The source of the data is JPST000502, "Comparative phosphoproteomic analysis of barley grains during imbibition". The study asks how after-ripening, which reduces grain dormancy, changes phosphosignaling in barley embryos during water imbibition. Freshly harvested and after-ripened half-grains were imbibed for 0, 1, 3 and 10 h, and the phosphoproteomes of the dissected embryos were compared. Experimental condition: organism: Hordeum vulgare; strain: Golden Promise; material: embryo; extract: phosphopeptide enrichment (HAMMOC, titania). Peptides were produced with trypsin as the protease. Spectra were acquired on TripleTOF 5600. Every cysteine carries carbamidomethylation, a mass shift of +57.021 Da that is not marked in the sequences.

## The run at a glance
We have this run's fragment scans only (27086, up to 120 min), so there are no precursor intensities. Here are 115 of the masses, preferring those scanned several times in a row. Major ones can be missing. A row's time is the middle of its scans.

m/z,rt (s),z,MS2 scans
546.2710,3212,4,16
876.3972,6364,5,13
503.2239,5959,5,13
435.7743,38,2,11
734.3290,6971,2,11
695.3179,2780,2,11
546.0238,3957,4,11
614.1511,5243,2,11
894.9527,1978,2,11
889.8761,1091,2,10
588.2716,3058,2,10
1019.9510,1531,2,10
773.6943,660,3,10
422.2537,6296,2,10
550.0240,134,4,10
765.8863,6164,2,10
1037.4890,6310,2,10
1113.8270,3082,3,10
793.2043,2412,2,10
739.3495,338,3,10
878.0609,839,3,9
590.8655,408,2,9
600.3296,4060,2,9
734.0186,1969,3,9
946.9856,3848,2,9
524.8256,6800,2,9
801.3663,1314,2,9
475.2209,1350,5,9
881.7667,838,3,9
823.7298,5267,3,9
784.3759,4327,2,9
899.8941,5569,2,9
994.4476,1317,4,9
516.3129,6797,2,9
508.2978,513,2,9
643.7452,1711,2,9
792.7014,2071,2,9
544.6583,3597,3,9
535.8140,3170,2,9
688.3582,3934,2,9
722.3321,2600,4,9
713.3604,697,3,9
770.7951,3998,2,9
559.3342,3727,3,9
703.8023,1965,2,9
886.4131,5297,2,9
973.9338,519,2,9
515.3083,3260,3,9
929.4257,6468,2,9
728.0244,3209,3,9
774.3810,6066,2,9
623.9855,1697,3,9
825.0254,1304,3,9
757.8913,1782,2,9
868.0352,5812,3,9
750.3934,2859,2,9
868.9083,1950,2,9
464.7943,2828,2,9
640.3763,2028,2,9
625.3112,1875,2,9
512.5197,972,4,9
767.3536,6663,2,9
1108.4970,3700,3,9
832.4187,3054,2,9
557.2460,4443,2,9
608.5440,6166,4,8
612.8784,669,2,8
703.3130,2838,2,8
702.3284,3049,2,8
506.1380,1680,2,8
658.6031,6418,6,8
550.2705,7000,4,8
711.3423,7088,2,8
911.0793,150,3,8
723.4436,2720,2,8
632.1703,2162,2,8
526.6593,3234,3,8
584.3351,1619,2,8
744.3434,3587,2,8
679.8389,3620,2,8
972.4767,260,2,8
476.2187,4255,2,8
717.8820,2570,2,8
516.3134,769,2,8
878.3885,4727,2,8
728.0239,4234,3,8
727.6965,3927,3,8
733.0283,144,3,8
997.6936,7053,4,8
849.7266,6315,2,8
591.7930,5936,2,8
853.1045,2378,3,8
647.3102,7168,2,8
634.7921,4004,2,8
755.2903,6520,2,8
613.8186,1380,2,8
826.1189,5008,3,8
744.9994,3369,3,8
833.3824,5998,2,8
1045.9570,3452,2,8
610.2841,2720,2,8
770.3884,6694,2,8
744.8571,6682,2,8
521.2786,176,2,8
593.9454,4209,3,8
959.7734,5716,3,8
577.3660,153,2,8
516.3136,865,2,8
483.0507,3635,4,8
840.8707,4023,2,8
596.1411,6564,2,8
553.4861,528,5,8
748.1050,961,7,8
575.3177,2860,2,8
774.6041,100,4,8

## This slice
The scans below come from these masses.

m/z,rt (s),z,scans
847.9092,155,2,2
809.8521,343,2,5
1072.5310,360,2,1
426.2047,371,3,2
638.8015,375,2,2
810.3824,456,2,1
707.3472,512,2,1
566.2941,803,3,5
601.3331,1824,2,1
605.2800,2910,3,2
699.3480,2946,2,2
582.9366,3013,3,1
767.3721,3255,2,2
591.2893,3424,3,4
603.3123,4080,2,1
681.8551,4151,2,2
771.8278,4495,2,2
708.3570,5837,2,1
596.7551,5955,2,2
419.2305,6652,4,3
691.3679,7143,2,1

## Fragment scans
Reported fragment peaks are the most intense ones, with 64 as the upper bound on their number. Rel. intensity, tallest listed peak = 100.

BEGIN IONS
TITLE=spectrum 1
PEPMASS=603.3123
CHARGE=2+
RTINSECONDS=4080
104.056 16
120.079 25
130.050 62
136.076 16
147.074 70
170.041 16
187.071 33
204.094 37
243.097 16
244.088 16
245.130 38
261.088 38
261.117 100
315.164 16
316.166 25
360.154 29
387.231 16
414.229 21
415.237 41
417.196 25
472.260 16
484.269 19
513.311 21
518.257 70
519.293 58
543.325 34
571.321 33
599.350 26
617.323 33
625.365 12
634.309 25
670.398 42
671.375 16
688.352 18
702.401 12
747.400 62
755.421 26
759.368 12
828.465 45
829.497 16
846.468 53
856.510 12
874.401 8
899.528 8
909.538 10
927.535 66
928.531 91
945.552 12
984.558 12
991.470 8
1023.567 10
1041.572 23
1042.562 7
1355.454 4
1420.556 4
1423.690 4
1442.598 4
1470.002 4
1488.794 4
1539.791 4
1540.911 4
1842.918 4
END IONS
Likeliest peptide: (+42.01)-SMVVLDGSTVR (99%)
Ion assignments:
519.293  y5
634.309  y6
747.400  y7
846.468  y8
945.552  y9
130.050  b1
261.088  b2
360.154  b3
828.465  y8-H2O
927.535  y9-H2O

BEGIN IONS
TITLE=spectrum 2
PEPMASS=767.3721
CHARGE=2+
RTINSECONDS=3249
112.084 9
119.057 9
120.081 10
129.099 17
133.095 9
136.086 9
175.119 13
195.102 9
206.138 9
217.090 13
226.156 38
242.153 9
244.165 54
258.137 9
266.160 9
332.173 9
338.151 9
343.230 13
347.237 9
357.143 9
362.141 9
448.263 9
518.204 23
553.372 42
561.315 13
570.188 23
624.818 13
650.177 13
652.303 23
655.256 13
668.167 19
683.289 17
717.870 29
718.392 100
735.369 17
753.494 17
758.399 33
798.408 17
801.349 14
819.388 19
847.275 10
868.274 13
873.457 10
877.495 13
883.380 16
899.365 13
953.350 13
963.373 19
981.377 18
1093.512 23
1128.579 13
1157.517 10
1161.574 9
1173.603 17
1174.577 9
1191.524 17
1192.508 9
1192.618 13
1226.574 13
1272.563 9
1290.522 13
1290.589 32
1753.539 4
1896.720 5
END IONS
Likeliest peptide: S(+79.97)M(+15.99)SEHLSIPIVPK (70%) or SM(+15.99)S(+79.97)EHLSIPIVPK (30%)
Ion assignments under the best match:
244.165  y2
343.230  y3
553.372  y5
753.494  y7
668.167  b5
868.274  b7
981.377  b8
1191.524  b10
1290.589  b11
226.156  y2-H2O
570.188  b5-H3PO4
683.289  b6-H3PO4
963.373  b8-H2O
1192.618  b11-H3PO4
1272.563  b11-H2O
718.392  prec-H3PO4++

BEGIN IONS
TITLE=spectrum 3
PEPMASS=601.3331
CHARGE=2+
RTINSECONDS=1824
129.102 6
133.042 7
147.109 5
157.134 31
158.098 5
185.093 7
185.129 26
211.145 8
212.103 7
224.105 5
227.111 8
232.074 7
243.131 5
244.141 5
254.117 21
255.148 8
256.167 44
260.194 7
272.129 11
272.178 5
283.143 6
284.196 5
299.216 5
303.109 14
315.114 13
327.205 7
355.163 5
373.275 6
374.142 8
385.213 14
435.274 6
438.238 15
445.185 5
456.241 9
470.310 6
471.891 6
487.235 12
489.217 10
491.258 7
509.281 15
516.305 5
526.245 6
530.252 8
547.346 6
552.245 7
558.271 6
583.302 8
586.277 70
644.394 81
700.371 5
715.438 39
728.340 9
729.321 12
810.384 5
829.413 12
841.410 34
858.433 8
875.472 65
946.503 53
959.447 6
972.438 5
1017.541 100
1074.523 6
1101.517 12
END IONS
Likeliest peptide: AIAACAPSSLLK (99%)
Ion assignments:
260.194  y2
373.275  y3
547.346  y5
644.394  y6
715.438  y7
875.472  y8
438.238  y8++
946.503  y9
1017.541  y10
509.281  y10++
185.129  b2
256.167  b3
327.205  b4
487.235  b5
558.271  b6
129.102  y1-H2O
858.433  y8-NH3
157.134  a2
185.093  internal PS
232.074  internal AC
385.213  internal PSSL
133.042  imm C(cam)

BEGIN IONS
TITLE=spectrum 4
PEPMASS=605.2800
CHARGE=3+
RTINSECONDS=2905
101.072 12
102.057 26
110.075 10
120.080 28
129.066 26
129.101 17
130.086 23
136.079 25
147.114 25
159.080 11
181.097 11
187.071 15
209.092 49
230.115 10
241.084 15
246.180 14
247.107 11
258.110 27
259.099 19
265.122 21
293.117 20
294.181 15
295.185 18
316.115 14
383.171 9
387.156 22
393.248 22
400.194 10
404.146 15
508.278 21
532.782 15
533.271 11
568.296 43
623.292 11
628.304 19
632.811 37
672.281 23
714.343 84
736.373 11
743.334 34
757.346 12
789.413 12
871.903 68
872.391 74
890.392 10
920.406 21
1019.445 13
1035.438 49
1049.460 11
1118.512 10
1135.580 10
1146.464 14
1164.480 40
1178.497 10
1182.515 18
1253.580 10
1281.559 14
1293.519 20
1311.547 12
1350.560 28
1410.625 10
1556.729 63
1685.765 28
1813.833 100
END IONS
Likeliest peptide: AGEEYEAGRDLDDFVK (99%)
Ion assignments:
147.114  y1
246.180  y2
393.248  y3
508.278  y4
623.292  y5
736.373  y6
532.782  y9++
1135.580  y10
568.296  y10++
632.811  y11++
714.343  y12++
1556.729  y13
1685.765  y14
871.903  y15++
129.066  b2
258.110  b3
387.156  b4
129.101  y1-H2O
130.086  y1-NH3
101.072  a2
230.115  a3
1813.833  prec
187.071  internal GE
293.117  internal EY
316.115  internal GEE
400.194  internal AGRD
102.057  imm E
120.080  imm F
136.079  imm Y

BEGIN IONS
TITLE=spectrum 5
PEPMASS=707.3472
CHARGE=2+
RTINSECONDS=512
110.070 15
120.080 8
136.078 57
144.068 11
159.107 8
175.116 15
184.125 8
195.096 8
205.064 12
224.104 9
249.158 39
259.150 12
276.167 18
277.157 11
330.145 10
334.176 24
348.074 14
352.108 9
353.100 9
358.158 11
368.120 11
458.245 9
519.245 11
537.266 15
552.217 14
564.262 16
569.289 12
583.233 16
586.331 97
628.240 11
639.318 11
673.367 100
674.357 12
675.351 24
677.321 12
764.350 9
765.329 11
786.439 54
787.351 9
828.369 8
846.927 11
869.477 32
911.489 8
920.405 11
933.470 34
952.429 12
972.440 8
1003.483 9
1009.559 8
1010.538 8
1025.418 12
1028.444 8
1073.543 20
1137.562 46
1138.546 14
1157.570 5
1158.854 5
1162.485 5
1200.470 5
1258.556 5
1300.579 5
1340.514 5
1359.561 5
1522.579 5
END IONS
Likeliest peptide: LYGM(+15.99)M(+15.99)LSPNVTR (99%)
Ion assignments:
175.116  y1
276.167  y2
586.331  y5
673.367  y6
786.439  y7
933.470  y8
1137.562  y10
1300.579  y11
277.157  b2
334.176  b3
628.240  b5
828.369  b7
1138.546  b10
458.245  y8-H2O++
1073.543  y10-CH4SO
249.158  a2
675.351  prec-CH4SO++
205.064  internal GM(+15.99)
136.078  imm Y

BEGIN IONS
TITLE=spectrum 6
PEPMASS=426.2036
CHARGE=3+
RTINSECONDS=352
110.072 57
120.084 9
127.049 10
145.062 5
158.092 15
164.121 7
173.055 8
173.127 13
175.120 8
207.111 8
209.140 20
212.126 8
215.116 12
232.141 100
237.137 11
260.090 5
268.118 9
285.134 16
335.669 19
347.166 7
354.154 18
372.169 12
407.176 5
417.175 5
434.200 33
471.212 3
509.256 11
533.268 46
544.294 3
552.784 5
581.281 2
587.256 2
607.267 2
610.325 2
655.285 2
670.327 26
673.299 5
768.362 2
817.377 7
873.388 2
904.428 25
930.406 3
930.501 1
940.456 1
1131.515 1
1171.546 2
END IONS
Likeliest peptide: DGSLSFHVSDGR (99%)
Ion assignments:
175.120  y1
232.141  y2
347.166  y3
434.200  y4
533.268  y5
670.327  y6
335.669  y6++
904.428  y8
509.256  y9++
552.784  y10++
581.281  y11++
173.055  b2
260.090  b3
607.267  b6
158.092  y1-NH3
215.116  y2-NH3
417.175  y4-NH3
145.062  a2
285.134  internal FH
354.154  internal SFH-H2O
372.169  internal SFH
110.072  imm H

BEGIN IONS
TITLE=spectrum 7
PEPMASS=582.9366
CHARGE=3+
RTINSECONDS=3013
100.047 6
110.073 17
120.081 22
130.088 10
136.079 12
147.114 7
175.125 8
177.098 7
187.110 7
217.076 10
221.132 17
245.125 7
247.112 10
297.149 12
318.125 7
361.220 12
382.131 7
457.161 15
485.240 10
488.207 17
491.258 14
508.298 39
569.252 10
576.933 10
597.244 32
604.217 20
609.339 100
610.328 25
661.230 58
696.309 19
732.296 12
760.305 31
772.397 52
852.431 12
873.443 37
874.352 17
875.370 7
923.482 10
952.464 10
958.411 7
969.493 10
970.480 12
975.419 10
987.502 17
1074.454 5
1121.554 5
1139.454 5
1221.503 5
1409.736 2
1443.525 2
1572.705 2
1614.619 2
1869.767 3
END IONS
Likeliest peptide: HM(+15.99)DGFGVNTYTFVSR (99%)
Ion assignments:
361.220  y3
508.298  y4
609.339  y5
772.397  y6
873.443  y7
987.502  y8
604.217  b5
661.230  b6
760.305  b7
874.352  b8
488.207  b9++
1572.705  b14
245.125  y2-NH3
491.258  y4-NH3
969.493  y8-H2O
970.480  y8-NH3
485.240  y8-H2O++
597.244  b6-CH4SO
696.309  b7-CH4SO
1221.503  b11-H2O
576.933  prec-H2O+++
187.110  internal VS
110.073  imm H
120.081  imm F

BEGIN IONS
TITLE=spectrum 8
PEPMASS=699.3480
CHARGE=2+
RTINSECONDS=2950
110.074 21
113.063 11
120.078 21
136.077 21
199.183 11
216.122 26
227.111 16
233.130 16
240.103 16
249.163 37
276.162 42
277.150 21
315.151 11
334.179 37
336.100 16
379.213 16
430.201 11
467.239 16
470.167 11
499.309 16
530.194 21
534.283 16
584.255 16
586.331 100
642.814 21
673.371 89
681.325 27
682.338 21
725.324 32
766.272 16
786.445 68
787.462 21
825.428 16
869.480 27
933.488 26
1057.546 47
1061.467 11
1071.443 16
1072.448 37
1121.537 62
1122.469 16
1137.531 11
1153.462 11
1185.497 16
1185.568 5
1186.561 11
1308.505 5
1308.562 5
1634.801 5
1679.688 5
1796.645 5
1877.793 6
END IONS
Against scan 5, the neutral mass is about 16.00 Da lighter. Shared peaks include that scan's b2, b3, y2, y5, y6, y7 and y8.
Likeliest peptide: LYGMM(+15.99)LSPNVTR (98%)
Ion assignments:
276.162  y2
586.331  y5
673.371  y6
786.445  y7
933.488  y8
467.239  y8++
1121.537  y10
642.814  y11++
277.150  b2
334.179  b3
725.324  b6
869.480  y8-CH4SO
1057.546  y10-CH4SO
249.163  a2
136.077  imm Y

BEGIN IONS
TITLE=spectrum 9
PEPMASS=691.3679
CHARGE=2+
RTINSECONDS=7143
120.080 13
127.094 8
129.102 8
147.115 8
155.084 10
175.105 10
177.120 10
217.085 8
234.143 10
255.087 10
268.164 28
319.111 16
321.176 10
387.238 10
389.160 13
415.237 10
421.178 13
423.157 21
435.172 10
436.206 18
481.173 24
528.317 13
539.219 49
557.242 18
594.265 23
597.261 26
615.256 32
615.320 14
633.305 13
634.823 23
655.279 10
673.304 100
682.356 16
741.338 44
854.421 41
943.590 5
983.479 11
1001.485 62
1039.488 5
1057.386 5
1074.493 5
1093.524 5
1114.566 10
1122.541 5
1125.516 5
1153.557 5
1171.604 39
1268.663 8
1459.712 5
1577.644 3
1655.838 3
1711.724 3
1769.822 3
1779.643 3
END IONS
Likeliest peptide: LPGIFIFSADSSK (90%)
Ion assignments:
147.115  y1
234.143  y2
321.176  y3
436.206  y4
594.265  y6
741.338  y7
854.421  y8
1001.485  y9
1114.566  y10
1171.604  y11
1268.663  y12
634.823  y12++
268.164  b3
528.317  b5
129.102  y1-H2O
983.479  y9-H2O
682.356  prec-H2O++
120.080  imm F

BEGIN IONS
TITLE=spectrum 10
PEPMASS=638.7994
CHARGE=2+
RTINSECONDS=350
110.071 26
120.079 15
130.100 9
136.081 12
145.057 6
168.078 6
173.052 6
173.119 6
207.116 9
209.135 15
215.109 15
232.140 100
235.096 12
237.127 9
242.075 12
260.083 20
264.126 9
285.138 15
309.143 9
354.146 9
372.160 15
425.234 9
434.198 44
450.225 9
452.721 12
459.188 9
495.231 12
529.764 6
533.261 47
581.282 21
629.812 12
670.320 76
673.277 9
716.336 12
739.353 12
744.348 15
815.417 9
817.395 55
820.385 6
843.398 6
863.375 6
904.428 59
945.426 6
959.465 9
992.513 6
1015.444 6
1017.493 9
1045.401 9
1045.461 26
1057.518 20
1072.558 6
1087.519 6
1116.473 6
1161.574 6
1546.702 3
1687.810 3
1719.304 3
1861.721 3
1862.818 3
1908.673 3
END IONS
Same neutral mass as scan 6, in a different charge state and at about the same time. Shared peaks include scan 6's b3, y2, y4, y5, y6, y8 and y11++.
Likeliest peptide: DGSLSFHVSDGR (99%)
Ion assignments:
232.140  y2
434.198  y4
533.261  y5
670.320  y6
817.395  y7
904.428  y8
452.721  y8++
1017.493  y9
1161.574  y11
581.282  y11++
260.083  b3
843.398  b8
1045.461  b10
1087.519  y10-NH3
242.075  b3-H2O
110.071  imm H
120.079  imm F

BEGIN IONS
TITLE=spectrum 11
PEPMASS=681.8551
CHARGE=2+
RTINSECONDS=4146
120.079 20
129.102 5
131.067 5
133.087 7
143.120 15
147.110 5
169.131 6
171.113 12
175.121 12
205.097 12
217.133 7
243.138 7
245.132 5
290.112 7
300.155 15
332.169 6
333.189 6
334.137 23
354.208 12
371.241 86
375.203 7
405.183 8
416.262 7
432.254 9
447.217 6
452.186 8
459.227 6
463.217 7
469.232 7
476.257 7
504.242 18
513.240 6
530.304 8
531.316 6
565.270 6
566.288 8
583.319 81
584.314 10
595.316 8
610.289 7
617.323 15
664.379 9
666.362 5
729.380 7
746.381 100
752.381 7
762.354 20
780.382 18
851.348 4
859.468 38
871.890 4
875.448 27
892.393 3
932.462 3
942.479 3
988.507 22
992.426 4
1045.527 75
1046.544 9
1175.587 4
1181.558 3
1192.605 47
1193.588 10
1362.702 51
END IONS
Likeliest peptide: AVFGEIYPDPVR (99%)
Ion assignments:
175.121  y1
371.241  y3
583.319  y5
746.381  y6
859.468  y7
988.507  y8
1045.527  y9
1192.605  y10
171.113  b2
375.203  b4
504.242  b5
617.323  b6
780.382  b7
354.208  y3-NH3
469.232  y4-NH3
566.288  y5-NH3
1175.587  y10-NH3
143.120  a2
1362.702  prec
205.097  internal FG
300.155  internal GEI
334.137  internal FGE
463.217  internal GEIY
120.079  imm F

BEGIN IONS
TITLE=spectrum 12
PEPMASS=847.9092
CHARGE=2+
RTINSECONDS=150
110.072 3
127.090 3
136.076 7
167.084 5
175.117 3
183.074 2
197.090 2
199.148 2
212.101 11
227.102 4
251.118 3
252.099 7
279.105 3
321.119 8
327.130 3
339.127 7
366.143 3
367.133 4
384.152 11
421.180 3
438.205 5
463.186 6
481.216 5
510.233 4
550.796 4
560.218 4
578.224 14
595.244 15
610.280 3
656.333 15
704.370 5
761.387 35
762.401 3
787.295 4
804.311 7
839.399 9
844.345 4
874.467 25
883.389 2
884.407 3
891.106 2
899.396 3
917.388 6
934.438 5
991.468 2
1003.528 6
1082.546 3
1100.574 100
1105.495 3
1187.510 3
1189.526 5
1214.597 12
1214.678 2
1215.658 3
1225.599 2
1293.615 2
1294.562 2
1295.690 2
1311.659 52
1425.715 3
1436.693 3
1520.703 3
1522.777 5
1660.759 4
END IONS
Likeliest peptide: DGPNPNPEIGNTGGLSR (99%)
Ion assignments:
175.117  y1
704.370  y7
761.387  y8
874.467  y9
1003.528  y10
1100.574  y11
550.796  y11++
1214.597  y12
1311.659  y13
656.333  y13++
1425.715  y14
1522.777  y15
384.152  b4
595.244  b6
934.438  b9
991.468  b10
1105.495  b11
1520.703  b16
1082.546  y11-H2O
252.099  b3-H2O
366.143  b4-H2O
463.186  b5-H2O
578.224  b6-NH3
804.311  b8-NH3
917.388  b9-NH3
1189.526  b12-NH3
839.399  prec-NH3++
227.102  internal PE

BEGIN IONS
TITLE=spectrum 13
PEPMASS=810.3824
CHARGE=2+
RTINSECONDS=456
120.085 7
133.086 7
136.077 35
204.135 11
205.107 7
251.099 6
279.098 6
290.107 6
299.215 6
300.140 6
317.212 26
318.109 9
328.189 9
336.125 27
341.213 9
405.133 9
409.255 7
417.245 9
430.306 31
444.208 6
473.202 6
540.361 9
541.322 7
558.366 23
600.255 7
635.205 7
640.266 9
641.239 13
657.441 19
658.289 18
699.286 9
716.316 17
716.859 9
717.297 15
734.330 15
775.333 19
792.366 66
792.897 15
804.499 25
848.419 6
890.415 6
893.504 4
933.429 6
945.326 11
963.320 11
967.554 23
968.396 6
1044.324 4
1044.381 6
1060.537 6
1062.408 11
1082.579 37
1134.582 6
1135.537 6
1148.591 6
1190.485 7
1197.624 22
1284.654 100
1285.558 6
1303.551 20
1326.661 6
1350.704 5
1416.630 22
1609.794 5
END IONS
Likeliest peptide: DGYSDDYFVQILGK (99%)
Ion assignments:
204.135  y2
430.306  y4
558.366  y5
657.441  y6
804.499  y7
967.554  y8
1082.579  y9
1197.624  y10
1284.654  y11
336.125  b3
963.320  b8
1062.408  b9
1190.485  b10
1303.551  b11
1416.630  b12
318.109  b3-H2O
405.133  b4-H2O
635.205  b6-H2O
945.326  b8-H2O
1044.381  b9-H2O
1285.558  b11-H2O
279.098  internal DY
136.077  imm Y

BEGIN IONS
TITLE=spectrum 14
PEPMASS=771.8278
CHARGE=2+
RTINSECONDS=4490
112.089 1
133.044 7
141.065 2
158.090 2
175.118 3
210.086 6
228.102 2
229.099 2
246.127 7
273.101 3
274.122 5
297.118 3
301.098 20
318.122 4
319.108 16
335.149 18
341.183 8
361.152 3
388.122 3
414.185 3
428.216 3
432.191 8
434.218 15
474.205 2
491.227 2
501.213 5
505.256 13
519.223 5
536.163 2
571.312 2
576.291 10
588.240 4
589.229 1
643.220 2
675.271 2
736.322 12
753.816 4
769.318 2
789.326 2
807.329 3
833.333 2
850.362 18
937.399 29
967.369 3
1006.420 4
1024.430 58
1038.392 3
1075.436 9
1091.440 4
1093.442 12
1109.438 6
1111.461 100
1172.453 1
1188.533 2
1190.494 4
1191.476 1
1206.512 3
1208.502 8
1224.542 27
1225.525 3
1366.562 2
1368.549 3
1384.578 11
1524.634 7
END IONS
Likeliest peptide: GTCLSSSNCAAVCR (99%)
Ion assignments:
175.118  y1
335.149  y2
434.218  y3
505.256  y4
576.291  y5
736.322  y6
850.362  y7
937.399  y8
1024.430  y9
1111.461  y10
1224.542  y11
1384.578  y12
319.108  b3
432.191  b4
519.223  b5
807.329  b8
967.369  b9
1038.392  b10
1109.438  b11
1208.502  b12
1368.549  b13
158.090  y1-NH3
318.122  y2-NH3
833.333  y7-NH3
1006.420  y9-H2O
1093.442  y10-H2O
1366.562  y12-H2O
141.065  b2-H2O
301.098  b3-H2O
414.185  b4-H2O
501.213  b5-H2O
588.240  b6-H2O
675.271  b7-H2O
789.326  b8-H2O
1190.494  b12-H2O
1191.476  b12-NH3
491.227  a5
246.127  internal CL-CO
274.122  internal CL
361.152  internal CLS
133.044  imm C(cam)

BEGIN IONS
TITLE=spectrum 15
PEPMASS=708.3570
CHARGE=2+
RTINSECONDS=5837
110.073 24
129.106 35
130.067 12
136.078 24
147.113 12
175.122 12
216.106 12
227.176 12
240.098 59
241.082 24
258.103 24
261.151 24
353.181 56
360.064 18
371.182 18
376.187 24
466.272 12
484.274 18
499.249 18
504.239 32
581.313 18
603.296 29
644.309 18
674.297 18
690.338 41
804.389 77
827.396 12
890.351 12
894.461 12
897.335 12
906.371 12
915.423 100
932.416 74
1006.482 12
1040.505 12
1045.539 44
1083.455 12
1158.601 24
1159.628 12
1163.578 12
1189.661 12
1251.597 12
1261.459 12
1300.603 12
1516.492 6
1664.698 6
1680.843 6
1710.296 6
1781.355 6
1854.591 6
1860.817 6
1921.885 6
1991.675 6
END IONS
Likeliest peptide: EQLLQNSVQDNK (99%)
Ion assignments:
147.113  y1
261.151  y2
376.187  y3
504.239  y4
690.338  y6
804.389  y7
1045.539  y9
1158.601  y10
258.103  b2
484.274  b4
915.423  y8-NH3
240.098  b2-H2O
241.082  b2-NH3
353.181  b3-H2O
466.272  b4-H2O
894.461  b8-H2O
1251.597  b11-H2O
227.176  internal LL

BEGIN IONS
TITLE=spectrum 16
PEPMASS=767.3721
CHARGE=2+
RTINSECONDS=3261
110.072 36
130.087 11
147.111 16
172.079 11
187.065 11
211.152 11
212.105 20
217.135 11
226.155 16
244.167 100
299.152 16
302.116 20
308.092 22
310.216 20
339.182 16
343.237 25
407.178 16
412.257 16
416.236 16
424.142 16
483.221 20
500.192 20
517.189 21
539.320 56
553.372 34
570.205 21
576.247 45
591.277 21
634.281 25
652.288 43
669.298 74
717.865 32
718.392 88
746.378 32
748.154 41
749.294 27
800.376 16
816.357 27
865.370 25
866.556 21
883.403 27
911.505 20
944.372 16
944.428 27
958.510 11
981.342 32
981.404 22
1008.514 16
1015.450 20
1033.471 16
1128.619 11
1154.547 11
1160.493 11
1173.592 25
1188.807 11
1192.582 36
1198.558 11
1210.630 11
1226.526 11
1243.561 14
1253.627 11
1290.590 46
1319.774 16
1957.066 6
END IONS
Likeliest peptide: S(+79.97)M(+15.99)SEHLSIPIVPK (85%)
Ion assignments:
147.111  y1
244.167  y2
343.237  y3
553.372  y5
866.556  y8
1290.590  b11
130.087  y1-NH3
226.155  y2-H2O
570.205  b5-H3PO4
883.403  b8-H3PO4
1192.582  b11-H3PO4
718.392  prec-H3PO4++
310.216  internal PIV
110.072  imm H

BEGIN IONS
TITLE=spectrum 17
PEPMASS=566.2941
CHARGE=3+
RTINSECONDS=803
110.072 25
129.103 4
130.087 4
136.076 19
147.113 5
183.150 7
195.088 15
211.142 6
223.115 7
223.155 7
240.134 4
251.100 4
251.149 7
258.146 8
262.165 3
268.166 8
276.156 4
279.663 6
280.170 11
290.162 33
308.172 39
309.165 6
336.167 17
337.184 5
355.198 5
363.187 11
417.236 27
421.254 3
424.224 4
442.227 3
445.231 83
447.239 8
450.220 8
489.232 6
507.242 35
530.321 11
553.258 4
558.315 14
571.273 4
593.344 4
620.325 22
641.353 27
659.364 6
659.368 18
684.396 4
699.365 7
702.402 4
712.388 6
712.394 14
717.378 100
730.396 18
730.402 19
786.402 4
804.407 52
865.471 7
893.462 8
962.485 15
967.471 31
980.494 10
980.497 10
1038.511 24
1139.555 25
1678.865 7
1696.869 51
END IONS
Likeliest peptide: HGIHITAYSPLGSSEK (99%)
Ion assignments:
147.113  y1
276.156  y2
363.187  y3
450.220  y4
507.242  y5
620.325  y6
717.378  y7
804.407  y8
967.471  y9
1038.511  y10
1139.555  y11
195.088  b2
308.172  b3
445.231  b4
223.115  b4++
558.315  b5
279.663  b5++
659.364  b6
730.402  b7
893.462  b8
447.239  b8++
980.494  b9
129.103  y1-H2O
130.087  y1-NH3
258.146  y2-H2O
489.232  y5-H2O
699.365  y7-H2O
786.402  y8-H2O
290.162  b3-H2O
641.353  b6-H2O
712.388  b7-H2O
962.485  b9-H2O
417.236  a4
530.321  a5
702.402  a7
865.471  a8
1696.869  prec
223.155  internal IH-CO
251.100  internal YS
251.149  internal IH
268.166  internal PLG
355.198  internal SPLG
421.254  internal GIHI
442.227  internal PLGSS
571.273  internal PLGSSE
110.072  imm H
136.076  imm Y

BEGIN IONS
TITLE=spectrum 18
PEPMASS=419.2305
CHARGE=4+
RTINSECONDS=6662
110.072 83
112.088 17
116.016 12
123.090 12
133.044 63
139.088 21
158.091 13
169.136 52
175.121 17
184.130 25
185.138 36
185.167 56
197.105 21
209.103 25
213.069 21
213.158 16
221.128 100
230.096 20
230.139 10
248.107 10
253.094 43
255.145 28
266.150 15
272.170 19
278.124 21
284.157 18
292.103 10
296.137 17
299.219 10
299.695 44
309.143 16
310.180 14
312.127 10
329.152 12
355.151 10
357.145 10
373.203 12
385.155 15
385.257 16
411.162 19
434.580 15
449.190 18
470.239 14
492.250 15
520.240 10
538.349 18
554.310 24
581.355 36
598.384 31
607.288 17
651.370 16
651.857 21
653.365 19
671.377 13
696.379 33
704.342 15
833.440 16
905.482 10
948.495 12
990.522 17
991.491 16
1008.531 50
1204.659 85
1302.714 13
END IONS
Likeliest peptide: LVCPPVSAHDGRLPR (90%)
Ion assignments:
175.121  y1
272.170  y2
385.257  y3
598.384  y5
299.695  y5++
284.157  y7+++
1008.531  y9
554.310  y10++
1204.659  y11
651.370  y12++
434.580  y12+++
213.158  b2
470.239  b4
158.091  y1-NH3
255.145  y2-NH3
581.355  y5-NH3
696.379  y6-NH3
833.440  y7-NH3
990.522  y9-H2O
991.491  y9-NH3
185.167  a2
209.103  internal AH
253.094  internal HD
278.124  internal SAH-H2O
296.137  internal SAH
411.162  internal SAHD
607.288  internal PVSAHD
110.072  imm H
112.088  imm R-NH3
133.044  imm C(cam)

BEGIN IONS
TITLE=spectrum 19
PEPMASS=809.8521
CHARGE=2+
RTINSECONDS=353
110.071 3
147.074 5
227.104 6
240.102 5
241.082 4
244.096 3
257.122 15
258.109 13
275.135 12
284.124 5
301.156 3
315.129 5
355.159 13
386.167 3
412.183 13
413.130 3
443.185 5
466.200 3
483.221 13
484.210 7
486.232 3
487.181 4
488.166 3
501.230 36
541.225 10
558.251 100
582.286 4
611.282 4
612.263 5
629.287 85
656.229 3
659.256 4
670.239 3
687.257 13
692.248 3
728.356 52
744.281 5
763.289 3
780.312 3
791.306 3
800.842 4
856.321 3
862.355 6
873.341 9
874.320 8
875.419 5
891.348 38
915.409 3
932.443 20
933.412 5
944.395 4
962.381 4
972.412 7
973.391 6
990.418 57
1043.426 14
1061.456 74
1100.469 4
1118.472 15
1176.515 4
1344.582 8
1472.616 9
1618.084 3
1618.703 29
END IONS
Likeliest peptide: AQDQDEGFVAGPEQQ (99%)
Ion assignments:
147.074  y1
275.135  y2
501.230  y4
558.251  y5
629.287  y6
728.356  y7
875.419  y8
932.443  y9
1176.515  y11
315.129  b3
443.185  b4
687.257  b6
744.281  b7
891.348  b8
990.418  b9
1061.456  b10
1118.472  b11
1344.582  b13
1472.616  b14
257.122  y2-H2O
258.109  y2-NH3
386.167  y3-H2O
483.221  y4-H2O
484.210  y4-NH3
541.225  y5-NH3
611.282  y6-H2O
612.263  y6-NH3
915.409  y9-NH3
670.239  b6-NH3
873.341  b8-H2O
874.320  b8-NH3
972.412  b9-H2O
973.391  b9-NH3
1043.426  b10-H2O
1100.469  b11-H2O
800.842  prec-H2O++
1618.703  prec
227.104  internal PE
284.124  internal GPE
355.159  internal PEQ
412.183  internal GPEQ
487.181  internal QDQD

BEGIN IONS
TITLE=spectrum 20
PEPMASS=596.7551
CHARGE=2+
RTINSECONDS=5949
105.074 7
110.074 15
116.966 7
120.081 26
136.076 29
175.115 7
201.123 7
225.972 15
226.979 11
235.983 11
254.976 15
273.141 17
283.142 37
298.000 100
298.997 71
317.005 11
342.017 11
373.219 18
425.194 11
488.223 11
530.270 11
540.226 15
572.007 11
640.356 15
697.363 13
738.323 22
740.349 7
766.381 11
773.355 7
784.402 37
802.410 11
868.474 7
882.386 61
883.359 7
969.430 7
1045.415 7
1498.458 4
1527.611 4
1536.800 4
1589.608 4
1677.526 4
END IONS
Likeliest peptide: FYSGPTS(+79.97)PTR (95%)
Ion assignments:
373.219  y3
540.226  y4
738.323  y6
882.386  y8
1045.415  y9
640.356  y6-H3PO4
697.363  y7-H3PO4
784.402  y8-H3PO4
283.142  a2
120.081  imm F
136.076  imm Y

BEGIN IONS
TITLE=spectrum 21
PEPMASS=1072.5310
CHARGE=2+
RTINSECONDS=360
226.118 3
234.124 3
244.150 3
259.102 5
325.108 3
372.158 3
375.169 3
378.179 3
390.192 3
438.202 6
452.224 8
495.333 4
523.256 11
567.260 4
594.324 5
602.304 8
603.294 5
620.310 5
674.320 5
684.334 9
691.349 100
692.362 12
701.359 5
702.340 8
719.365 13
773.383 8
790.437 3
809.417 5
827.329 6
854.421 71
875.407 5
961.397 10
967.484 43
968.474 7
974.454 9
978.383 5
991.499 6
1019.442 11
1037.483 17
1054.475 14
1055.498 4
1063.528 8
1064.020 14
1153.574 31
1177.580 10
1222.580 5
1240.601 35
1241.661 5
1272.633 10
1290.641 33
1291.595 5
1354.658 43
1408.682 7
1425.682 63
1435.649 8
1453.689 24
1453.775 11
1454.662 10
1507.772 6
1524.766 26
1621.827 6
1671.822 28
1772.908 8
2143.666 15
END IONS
Likeliest peptide: SGNLTFVANSWIYPAANYR (99%)
Ion assignments:
452.224  y3
523.256  y4
691.349  y6
854.421  y7
967.484  y8
1153.574  y9
1240.601  y10
1354.658  y11
1425.682  y12
1524.766  y13
1671.822  y14
1772.908  y15
259.102  b3
620.310  b6
719.365  b7
991.499  b10
1177.580  b11
1290.641  b12
1453.689  b13
1621.827  b15
674.320  y6-NH3
1222.580  y10-H2O
1408.682  y12-NH3
602.304  b6-H2O
701.359  b7-H2O
702.340  b7-NH3
773.383  b8-NH3
974.454  b10-NH3
1272.633  b12-H2O
1063.528  prec-H2O++
1064.020  prec-NH3++

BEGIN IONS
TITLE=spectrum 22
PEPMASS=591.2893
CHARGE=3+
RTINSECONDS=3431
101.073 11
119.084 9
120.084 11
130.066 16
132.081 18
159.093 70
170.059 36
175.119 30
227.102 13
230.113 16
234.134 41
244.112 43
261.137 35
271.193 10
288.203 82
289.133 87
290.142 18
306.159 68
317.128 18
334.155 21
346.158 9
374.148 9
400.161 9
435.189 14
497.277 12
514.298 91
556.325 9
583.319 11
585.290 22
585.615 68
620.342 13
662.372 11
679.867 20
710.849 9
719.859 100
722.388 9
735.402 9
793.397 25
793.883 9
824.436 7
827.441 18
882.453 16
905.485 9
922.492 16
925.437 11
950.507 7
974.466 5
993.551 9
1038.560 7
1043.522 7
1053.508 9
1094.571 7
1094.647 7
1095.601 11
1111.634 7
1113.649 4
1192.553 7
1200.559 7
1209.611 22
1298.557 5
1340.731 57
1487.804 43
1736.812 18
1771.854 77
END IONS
Likeliest peptide: WFTQTASLRS(+79.97)PEIR (90%)
Ion assignments:
175.119  y1
288.203  y2
514.298  y4
1209.611  y10
719.859  y12++
793.397  y13++
334.155  b2
497.277  y4-NH3
583.319  y5-H3PO4
1111.634  y10-H3PO4
620.342  y11-H3PO4++
1340.731  y12-H3PO4
710.849  y12-H2O++
1487.804  y13-H3PO4
306.159  a2
585.290  prec-H2O+++
585.615  prec-NH3+++
1771.854  prec
227.102  internal PE
230.113  internal TQ
159.093  imm W

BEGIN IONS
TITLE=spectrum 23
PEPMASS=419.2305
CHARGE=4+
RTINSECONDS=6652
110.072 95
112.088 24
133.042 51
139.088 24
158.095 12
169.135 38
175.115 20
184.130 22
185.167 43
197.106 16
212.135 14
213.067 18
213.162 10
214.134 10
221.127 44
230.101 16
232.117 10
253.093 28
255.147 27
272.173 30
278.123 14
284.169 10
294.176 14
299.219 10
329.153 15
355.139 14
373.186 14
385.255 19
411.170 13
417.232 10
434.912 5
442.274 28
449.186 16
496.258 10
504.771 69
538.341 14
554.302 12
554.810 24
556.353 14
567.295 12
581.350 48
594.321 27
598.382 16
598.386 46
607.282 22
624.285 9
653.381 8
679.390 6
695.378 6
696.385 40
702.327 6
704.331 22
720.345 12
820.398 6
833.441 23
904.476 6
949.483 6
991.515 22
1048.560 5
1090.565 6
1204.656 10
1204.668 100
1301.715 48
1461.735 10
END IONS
Same precursor as scan 18 and at about the same time. Recurring here: that scan's b2, y2, y3, y5, y10++ and y11.
Likeliest peptide: LVCPPVSAHDGRLPR (90%)
Ion assignments:
272.173  y2
385.255  y3
598.382  y5
504.771  y9++
554.302  y10++
1204.656  y11
1301.715  y12
1461.735  y13
213.162  b2
373.186  b3
567.295  b5
158.095  y1-NH3
255.147  y2-NH3
581.350  y5-NH3
696.385  y6-NH3
833.441  y7-NH3
904.476  y8-NH3
991.515  y9-NH3
496.258  y9-NH3++
1090.565  y10-NH3
594.321  y11-NH3++
185.167  a2
253.093  internal HD
607.282  internal PVSAHD
110.072  imm H
112.088  imm R-NH3
133.042  imm C(cam)

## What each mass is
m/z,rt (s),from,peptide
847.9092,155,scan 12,DGPNPNPEIGNTGGLSR
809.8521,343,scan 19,AQDQDEGFVAGPEQQ
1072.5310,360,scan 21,SGNLTFVANSWIYPAANYR
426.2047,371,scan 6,DGSLSFHVSDGR
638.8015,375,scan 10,DGSLSFHVSDGR
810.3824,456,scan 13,DGYSDDYFVQILGK
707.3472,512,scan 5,LYGM(+15.99)M(+15.99)LSPNVTR
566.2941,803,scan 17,HGIHITAYSPLGSSEK
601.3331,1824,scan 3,AIAACAPSSLLK
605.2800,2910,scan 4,AGEEYEAGRDLDDFVK
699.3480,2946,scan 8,LYGMM(+15.99)LSPNVTR
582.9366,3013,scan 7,HM(+15.99)DGFGVNTYTFVSR
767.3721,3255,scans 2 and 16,S(+79.97)M(+15.99)SEHLSIPIVPK
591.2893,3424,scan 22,WFTQTASLRS(+79.97)PEIR
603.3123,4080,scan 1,(+42.01)-SMVVLDGSTVR
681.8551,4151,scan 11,AVFGEIYPDPVR
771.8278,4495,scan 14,GTCLSSSNCAAVCR
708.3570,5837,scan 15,EQLLQNSVQDNK
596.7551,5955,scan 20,FYSGPTS(+79.97)PTR
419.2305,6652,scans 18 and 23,LVCPPVSAHDGRLPR
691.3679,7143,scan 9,LPGIFIFSADSSK